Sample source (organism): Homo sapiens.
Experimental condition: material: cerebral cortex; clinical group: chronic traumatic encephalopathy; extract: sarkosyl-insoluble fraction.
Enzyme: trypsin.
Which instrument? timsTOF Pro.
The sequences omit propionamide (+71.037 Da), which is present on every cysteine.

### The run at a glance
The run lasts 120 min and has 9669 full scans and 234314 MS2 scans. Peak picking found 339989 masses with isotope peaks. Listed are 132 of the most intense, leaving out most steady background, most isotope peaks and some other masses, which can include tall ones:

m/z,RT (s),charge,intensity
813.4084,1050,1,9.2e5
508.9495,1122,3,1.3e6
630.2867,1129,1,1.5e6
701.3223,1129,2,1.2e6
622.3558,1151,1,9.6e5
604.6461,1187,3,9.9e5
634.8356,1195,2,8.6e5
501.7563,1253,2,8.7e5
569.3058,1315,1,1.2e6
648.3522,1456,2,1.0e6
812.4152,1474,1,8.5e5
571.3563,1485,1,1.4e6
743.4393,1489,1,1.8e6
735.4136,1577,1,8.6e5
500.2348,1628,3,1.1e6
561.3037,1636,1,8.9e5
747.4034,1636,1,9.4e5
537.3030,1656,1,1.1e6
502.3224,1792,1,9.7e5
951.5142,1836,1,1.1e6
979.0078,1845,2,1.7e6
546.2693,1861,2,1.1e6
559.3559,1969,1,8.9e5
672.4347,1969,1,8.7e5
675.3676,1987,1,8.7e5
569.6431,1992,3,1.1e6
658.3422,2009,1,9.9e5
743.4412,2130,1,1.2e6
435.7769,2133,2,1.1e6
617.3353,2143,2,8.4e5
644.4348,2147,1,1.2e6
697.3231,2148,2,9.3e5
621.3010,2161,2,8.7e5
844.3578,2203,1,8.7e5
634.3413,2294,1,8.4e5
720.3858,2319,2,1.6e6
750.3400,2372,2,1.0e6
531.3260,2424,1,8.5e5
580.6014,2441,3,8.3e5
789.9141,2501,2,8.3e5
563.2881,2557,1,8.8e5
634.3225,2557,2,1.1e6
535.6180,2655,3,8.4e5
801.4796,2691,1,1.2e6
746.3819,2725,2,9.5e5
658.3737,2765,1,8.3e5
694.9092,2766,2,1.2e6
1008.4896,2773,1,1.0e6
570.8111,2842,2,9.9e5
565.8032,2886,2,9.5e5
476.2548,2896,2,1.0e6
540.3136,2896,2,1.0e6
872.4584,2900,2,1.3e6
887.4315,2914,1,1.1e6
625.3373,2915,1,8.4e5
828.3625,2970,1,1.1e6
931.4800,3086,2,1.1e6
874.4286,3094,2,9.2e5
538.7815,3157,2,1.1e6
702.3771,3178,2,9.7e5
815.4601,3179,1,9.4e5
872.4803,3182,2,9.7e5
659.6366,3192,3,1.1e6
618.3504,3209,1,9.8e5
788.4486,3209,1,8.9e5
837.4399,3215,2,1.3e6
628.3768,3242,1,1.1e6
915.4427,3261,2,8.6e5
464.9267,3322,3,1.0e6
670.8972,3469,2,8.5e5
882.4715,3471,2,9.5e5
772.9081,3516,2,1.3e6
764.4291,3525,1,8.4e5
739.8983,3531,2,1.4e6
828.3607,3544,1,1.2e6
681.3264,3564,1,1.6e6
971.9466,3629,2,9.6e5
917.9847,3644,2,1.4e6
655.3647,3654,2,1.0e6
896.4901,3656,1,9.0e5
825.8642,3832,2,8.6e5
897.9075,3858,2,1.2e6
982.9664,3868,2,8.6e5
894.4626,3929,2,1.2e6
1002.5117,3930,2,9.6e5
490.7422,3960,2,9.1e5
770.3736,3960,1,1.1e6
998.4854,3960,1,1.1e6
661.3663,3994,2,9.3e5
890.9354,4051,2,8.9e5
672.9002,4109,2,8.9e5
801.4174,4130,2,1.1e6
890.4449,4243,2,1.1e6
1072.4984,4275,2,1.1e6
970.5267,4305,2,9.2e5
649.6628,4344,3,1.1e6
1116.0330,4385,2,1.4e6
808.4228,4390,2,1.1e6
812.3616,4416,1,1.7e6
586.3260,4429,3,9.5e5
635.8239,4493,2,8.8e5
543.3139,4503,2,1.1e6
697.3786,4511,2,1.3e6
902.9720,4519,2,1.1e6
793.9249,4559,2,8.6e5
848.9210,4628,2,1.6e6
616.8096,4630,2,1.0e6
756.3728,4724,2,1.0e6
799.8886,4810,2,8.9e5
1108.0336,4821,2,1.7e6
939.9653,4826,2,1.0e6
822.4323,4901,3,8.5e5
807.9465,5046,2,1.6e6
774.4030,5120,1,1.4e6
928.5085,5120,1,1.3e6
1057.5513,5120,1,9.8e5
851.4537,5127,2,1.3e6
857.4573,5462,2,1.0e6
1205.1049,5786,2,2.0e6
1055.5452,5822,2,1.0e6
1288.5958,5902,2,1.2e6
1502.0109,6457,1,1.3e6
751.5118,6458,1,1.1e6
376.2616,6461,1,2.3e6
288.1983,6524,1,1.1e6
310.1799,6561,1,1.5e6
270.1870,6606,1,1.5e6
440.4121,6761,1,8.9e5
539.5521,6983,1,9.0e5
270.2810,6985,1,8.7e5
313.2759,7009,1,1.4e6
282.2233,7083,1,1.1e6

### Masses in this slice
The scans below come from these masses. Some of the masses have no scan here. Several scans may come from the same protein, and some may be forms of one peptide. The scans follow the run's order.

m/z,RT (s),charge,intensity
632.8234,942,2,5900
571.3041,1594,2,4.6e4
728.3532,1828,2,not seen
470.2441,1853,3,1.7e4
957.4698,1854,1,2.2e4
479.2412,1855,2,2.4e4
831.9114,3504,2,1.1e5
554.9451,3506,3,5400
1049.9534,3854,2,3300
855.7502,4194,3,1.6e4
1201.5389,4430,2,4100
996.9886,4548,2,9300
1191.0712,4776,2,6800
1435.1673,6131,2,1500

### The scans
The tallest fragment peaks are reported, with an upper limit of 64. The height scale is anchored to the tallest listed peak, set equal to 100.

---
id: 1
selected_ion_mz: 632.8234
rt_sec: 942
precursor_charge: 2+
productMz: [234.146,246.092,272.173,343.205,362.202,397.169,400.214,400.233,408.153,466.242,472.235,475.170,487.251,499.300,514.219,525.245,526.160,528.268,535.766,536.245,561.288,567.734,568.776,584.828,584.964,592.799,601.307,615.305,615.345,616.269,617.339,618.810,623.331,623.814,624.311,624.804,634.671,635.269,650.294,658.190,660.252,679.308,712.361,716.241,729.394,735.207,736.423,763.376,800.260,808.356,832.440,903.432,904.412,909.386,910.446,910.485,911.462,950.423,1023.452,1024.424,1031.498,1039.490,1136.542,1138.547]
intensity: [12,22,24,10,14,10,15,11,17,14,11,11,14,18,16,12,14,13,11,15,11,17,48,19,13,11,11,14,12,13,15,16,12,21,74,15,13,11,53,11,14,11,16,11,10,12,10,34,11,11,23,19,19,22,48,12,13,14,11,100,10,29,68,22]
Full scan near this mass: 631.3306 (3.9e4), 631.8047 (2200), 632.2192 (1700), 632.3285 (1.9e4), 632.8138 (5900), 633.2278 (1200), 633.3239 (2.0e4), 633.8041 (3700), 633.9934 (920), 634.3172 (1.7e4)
Candidate sequences:
- KPEFINCQSK - 0.99
Source protein: Syntaxin-binding protein 6 (STXBP6, Q8NFX7)
What each peak is: p-NH3++ (624.311), y9 (1136.542), y5 (650.294), y7 (910.446), y9++ (568.776), y6 (763.376), y8 (1039.490), p-H2O++ (623.814), b7 (903.432), b6-NH3 (712.361), y4 (536.245), y3 (362.202), y2 (234.146), b5 (615.345), b6 (729.394), b8 (1031.498)

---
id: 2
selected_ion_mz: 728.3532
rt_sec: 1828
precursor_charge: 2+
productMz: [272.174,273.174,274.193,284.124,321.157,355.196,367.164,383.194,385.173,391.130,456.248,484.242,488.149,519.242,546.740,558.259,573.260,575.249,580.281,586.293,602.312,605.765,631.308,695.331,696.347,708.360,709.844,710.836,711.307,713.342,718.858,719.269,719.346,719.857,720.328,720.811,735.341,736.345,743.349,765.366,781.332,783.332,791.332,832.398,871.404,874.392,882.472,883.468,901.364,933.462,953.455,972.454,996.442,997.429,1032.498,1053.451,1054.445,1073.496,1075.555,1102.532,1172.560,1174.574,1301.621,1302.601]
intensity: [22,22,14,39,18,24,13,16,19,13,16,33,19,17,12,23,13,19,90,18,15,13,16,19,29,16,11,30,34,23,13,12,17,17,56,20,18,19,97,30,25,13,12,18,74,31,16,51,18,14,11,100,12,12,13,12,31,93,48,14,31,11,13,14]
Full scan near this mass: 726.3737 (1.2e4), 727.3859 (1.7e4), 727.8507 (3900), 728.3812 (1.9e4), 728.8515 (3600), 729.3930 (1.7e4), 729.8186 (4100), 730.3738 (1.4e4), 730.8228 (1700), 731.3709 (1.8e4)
Candidate sequences:
- GPEVTTQYGGQYR - 0.99
Source protein: Acylamino-acid-releasing enzyme (APEH, P13798)
What each peak is: y8 (972.454), y6 (743.349), y9 (1073.496), y5 (580.281), y7 (871.404), b3 (284.124), b5 (484.242), y10 (1172.560), a4 (355.196), b7 (713.342), b7-H2O (695.331), y2-NH3 (321.157), p-H2O++ (719.346), b4 (383.194), a5 (456.248), y11 (1301.621)

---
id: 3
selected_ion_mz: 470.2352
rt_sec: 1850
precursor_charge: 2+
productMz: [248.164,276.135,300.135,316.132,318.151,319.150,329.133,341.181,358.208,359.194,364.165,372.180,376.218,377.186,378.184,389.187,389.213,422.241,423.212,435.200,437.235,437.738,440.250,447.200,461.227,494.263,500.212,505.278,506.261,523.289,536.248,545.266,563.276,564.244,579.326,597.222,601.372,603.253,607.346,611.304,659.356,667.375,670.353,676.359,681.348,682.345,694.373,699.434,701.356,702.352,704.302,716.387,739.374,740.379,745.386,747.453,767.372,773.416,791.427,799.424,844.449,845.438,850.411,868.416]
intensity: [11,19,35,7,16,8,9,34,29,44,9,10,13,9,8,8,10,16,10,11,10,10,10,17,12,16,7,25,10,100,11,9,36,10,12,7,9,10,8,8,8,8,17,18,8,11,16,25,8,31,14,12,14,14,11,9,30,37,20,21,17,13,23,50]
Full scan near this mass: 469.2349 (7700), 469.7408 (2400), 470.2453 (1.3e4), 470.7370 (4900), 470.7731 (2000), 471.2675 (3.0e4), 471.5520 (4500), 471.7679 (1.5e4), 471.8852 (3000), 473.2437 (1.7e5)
Candidate sequences:
- AES[-18.0106]FFQTK - 0.85
- AE[-18.0106]SFFQTK - 0.05
Same sequence; the site is what is uncertain.
Source protein: Acylamino-acid-releasing enzyme (APEH, P13798)
What each peak is, taking the likeliest candidate: y4 (523.289), y7 (868.416), y3-NH3 (359.194), y3-H2O (358.208), y4-H2O (505.278), y7-H2O (850.411), y5 (670.353), y6 (739.374), y3 (376.218), p-H2O++ (461.227), y2 (248.164), a5 (536.248), y4-NH3 (506.261), b5 (564.244), S[-18.0106]FF internal (364.165)

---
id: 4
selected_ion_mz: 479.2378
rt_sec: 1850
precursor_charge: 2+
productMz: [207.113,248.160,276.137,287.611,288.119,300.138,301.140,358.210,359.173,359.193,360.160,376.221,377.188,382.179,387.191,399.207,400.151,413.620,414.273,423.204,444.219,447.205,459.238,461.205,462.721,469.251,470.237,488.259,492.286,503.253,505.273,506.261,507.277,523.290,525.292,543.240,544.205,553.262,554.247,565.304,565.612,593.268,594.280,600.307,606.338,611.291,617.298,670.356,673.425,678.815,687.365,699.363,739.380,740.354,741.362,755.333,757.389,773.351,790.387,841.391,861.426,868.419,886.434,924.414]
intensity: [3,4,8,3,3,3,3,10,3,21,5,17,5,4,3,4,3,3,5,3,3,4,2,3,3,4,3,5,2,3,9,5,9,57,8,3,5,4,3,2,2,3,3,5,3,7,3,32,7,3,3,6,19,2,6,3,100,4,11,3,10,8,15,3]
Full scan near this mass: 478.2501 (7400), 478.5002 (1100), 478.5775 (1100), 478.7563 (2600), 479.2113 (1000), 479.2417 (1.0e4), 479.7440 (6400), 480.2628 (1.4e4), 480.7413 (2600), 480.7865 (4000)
Against scan 3, the neutral mass is about 18.01 Da heavier. Recurring here: scan 3's y2, y3, y4 and y5. Shifted by that mass: that scan's y6 to 757.389, y7 to 886.434.
Candidate sequences:
- AESFFQTK - 0.99
Source protein: Acylamino-acid-releasing enzyme (APEH, P13798)
What each peak is: y6 (757.389), y4 (523.290), y5 (670.356), y3-NH3 (359.193), y6-H2O (739.380), y3 (376.221), y7 (886.434), y3-H2O (358.210), y4-H2O (505.273), y7-H2O (868.419), FQ internal (276.137), y4-NH3 (506.261), y2 (248.160), SFF internal (382.179), b3 (288.119), FFQ internal (423.204), p-H2O++ (470.237), y6-NH3 (740.354)

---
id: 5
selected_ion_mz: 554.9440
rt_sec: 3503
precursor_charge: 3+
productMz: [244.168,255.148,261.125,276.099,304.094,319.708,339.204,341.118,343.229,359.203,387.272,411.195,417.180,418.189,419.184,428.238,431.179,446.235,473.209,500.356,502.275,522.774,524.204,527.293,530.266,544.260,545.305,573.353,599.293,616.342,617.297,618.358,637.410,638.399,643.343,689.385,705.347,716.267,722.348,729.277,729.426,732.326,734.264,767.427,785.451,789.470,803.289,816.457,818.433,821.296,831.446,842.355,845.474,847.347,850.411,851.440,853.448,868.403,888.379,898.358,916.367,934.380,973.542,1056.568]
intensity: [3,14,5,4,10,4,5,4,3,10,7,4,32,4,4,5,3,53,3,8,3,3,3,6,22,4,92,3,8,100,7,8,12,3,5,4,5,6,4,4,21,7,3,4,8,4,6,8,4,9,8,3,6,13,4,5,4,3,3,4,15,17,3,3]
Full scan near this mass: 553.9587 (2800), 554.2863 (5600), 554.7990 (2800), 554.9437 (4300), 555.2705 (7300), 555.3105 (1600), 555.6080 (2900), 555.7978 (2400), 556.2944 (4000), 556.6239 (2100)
Candidate sequences:
- CELLSDDSLAVSSPR - 0.99
Source protein: Acylamino-acid-releasing enzyme (APEH, P13798)
What each peak is: y6 (616.342), y5 (545.305), y4 (446.235), b3 (417.180), b4 (530.266), y7 (729.426), b8 (934.380), b8-H2O (916.367), y2-NH3 (255.148), b7 (847.347), b2 (304.094), y3 (359.203), y8 (816.457), b5-H2O (599.293), b5 (617.297), b6 (732.326), y5-H2O (527.293), a2 (276.099), LSDD internal (431.179)

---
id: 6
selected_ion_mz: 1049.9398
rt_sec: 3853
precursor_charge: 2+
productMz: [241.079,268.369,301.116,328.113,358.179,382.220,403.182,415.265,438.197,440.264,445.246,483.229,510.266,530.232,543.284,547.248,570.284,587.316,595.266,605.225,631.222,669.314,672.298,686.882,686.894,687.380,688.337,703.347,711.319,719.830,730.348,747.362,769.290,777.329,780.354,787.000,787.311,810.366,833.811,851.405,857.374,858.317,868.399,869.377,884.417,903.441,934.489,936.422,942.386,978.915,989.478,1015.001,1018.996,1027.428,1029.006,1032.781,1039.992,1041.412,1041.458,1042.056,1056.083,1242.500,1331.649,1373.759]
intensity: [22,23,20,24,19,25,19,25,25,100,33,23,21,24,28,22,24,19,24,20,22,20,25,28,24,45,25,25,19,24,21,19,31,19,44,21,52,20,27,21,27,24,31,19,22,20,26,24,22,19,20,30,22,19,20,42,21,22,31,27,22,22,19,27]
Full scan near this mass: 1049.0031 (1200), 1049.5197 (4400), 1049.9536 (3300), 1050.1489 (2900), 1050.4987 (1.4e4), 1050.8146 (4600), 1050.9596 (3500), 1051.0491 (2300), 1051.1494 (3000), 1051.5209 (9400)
Candidate sequences: unidentified

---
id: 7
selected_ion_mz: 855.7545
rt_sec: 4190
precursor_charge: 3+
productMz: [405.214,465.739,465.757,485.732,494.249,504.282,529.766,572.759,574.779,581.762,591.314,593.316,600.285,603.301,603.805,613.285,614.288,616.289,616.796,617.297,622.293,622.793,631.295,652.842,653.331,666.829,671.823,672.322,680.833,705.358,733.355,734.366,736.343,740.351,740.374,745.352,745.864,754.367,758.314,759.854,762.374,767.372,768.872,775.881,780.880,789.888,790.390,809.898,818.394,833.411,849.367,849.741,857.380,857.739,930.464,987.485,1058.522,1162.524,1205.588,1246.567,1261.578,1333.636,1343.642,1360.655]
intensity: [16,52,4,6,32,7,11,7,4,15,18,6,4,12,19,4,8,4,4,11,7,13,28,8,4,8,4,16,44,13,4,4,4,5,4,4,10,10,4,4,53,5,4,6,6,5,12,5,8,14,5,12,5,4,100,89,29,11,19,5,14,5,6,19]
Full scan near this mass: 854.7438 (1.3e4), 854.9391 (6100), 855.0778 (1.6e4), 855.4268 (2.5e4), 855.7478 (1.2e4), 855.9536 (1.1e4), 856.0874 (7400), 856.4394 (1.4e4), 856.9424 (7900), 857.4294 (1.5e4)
Candidate sequences:
- QYLVFHDGDSVVFAGPAGNSVETR - 0.99
Source protein: Acylamino-acid-releasing enzyme (APEH, P13798)
What each peak is: y9 (930.464), y10 (987.485), y7 (762.374), y9++ (465.739), b12++ (680.833), y10++ (494.249), y11 (1058.522), b11++ (631.295), y12 (1205.588), b12 (1360.655), y5 (591.314), b3 (405.214), b12-NH3++ (672.322), b10++ (581.762), y8 (833.411), b11 (1261.578), y6 (705.358), y12++ (603.301), p-H2O+++ (849.741), y11++ (529.766), b10 (1162.524), b13++ (754.367), b15++ (818.394), y13++ (652.842), b4 (504.282), b10-H2O++ (572.759), b11-H2O++ (622.293), b12-NH3 (1343.642), y10-NH3++ (485.732), b14-H2O++ (780.880), b14++ (789.888), y7-NH3 (745.352), b12-H2O++ (671.823)

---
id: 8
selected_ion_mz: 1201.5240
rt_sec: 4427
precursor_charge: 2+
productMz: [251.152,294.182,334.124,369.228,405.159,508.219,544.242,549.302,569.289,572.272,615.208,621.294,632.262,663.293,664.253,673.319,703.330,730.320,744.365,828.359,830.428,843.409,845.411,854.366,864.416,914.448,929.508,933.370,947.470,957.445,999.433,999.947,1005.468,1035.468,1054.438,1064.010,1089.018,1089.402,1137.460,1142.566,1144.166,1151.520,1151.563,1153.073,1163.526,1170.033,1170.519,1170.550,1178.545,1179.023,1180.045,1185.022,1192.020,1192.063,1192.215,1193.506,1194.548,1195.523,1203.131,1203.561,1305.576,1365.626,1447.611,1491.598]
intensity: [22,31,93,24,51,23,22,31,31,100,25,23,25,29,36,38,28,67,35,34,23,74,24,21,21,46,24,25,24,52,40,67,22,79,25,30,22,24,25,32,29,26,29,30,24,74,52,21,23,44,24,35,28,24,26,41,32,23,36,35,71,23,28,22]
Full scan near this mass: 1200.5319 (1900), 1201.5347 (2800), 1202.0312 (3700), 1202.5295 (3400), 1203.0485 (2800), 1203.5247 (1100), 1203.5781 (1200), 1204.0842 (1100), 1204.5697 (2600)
Candidate sequences:
- WM[+15.9949]APEVIACDENPDATYDFK - 0.70
- W[+15.9949]MAPEVIACDENPDATYDFK - 0.20
Same sequence; the site is what is uncertain.
Source protein: TRAF2 and NCK-interacting protein kinase (TNIK, Q9UKE5)
What each peak is, taking the likeliest candidate: y4 (572.272), b2 (334.124), b7 (843.409), b6 (730.320), b3 (405.159), b8 (914.448), y17++ (999.433), y5 (673.319), y6 (744.365), y14-NH3++ (828.359), y2 (294.182)

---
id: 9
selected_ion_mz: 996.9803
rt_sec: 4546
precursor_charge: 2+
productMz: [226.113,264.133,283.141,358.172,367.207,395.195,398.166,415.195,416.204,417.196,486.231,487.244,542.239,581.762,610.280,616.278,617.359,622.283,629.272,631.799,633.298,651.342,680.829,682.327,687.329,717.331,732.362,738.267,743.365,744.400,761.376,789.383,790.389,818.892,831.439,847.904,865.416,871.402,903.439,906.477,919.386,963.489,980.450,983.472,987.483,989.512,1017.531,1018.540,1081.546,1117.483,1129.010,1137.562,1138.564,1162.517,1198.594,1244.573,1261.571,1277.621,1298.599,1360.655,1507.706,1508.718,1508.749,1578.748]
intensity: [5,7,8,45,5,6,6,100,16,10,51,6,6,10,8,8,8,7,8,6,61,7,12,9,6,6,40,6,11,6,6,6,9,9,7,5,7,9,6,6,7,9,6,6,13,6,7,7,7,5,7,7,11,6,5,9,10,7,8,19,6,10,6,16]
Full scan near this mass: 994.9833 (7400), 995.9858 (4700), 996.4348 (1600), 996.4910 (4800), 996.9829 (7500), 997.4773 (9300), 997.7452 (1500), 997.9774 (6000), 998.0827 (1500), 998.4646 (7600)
Relative to scan 7, the neutral mass is about 572.30 Da lighter. Shared peaks include that scan's b10, b10++, b11, b12 and b12++. Shifted by that mass: that scan's y9 to 358.172 (y4 here), y10 to 415.195 (y5 here), y11 to 486.231 (y6 here), y12 to 633.298 (y7 here).
Candidate sequences:
- QYLVFHDGDSVVFAGPAGN - 0.90
Source protein: Acylamino-acid-releasing enzyme (APEH, P13798)
What each peak is: y5 (415.195), y7 (633.298), y6 (486.231), y4 (358.172), y8 (732.362), b12 (1360.655), b14 (1578.748), b12++ (680.829), b11 (1261.571), b13 iso1 (1508.718), b10++ (581.762), b11-NH3 (1244.573), y7-NH3 (616.278), GPAG internal (283.141), y9 (831.439), b11-H2O++ (622.283), a2 (264.133), b5 (651.342), b13 (1507.706), b7 (903.439), y5-NH3 (398.166), b10 (1162.517)

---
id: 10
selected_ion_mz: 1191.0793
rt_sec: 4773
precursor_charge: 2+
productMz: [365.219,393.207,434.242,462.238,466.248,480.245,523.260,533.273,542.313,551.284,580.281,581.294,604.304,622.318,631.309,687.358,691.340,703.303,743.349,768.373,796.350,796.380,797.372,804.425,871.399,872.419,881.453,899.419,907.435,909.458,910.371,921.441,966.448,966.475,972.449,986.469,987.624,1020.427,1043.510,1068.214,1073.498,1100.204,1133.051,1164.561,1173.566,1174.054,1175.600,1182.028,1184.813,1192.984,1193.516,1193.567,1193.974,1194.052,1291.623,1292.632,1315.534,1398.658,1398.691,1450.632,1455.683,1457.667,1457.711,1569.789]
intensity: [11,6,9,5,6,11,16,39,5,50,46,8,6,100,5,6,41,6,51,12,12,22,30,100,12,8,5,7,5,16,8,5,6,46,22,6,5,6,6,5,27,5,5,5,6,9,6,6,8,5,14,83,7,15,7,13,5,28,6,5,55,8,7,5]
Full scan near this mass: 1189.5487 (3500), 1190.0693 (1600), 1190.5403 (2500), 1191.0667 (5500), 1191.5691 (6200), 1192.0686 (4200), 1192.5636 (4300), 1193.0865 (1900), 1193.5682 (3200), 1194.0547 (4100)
Relative to scan 2, the neutral mass is about 925.45 Da heavier. Shared peaks include that scan's y5, y6, y7, y8 and y9.
Candidate sequences:
- QPALSAACLGPEVTTQYGGQYR - 0.99
Source protein: Acylamino-acid-releasing enzyme (APEH, P13798)
What each peak is: b7-NH3 (622.318), y13 (1455.683), y6 (743.349), b6-NH3 (551.284), y5 (580.281), b10-NH3 (966.475), y12 (1398.658), y9 (1073.498), y8 (972.449), b9-NH3 (909.458), y4 (523.260), y7 (871.399), b5-NH3 (480.245), b13-NH3 (1291.623), b4-NH3 (393.207), y18++ (986.469), y16++ (907.435)

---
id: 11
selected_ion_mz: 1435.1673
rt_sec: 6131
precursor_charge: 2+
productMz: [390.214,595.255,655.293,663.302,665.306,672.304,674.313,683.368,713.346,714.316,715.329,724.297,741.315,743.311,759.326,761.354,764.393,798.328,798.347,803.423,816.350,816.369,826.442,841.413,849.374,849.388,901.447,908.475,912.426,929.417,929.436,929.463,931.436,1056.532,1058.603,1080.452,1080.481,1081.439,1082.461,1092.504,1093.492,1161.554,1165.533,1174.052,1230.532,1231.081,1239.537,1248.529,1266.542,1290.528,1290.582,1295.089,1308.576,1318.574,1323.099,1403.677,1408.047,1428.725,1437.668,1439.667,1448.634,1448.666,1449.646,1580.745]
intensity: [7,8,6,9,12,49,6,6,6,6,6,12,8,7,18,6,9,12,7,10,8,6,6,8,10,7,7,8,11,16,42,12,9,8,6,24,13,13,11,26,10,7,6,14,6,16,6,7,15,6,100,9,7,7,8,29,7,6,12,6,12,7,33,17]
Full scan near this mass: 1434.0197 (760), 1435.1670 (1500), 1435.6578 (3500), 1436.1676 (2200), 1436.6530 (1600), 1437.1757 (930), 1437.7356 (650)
Candidate sequences:
- [-17.0265]-QLGENFSGIYCSLLPLGCWSADSQR - 0.99
Source protein: Acylamino-acid-releasing enzyme (APEH, P13798)
What each peak is: y11 (1290.582), b6 (672.304), b9 (929.436), b13-NH3 (1449.646), y12 (1403.677), b10 (1092.504), y9 (1080.452), b7 (759.326), b11 (1266.542), b9-NH3 (912.426), y6 (663.302), b8 (816.350), y23++ (1323.099), b7-H2O (741.315), b13-H2O (1448.666), b11-H2O (1248.529), a9 (901.447), y3 (390.214), y7 (849.388), b8-H2O (798.347)

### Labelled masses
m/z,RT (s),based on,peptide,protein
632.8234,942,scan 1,KPEFINCQSK,STXBP6
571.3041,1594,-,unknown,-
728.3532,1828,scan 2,GPEVTTQYGGQYR,APEH
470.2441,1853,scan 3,AES[-18.0106]FFQTK (site uncertain),APEH
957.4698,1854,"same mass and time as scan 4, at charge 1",AESFFQTK,APEH
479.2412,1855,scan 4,AESFFQTK,APEH
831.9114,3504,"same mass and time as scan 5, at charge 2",CELLSDDSLAVSSPR,APEH
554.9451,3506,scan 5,CELLSDDSLAVSSPR,APEH
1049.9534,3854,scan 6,unknown,-
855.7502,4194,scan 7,QYLVFHDGDSVVFAGPAGNSVETR,APEH
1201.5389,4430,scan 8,WM[+15.9949]APEVIACDENPDATYDFK (site uncertain),TNIK
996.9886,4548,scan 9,QYLVFHDGDSVVFAGPAGN,APEH
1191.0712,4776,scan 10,QPALSAACLGPEVTTQYGGQYR,APEH
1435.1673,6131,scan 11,[-17.0265]-QLGENFSGIYCSLLPLGCWSADSQR,APEH

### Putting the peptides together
- Scans 2, 3, 4, 5, 7, 9, 10 and 11: 7 peptides of Acylamino-acid-releasing enzyme (APEH, P13798). These scans cover residues 23-44, 66-89, 173-180, 292-306 and 351-375 of its 732 residues.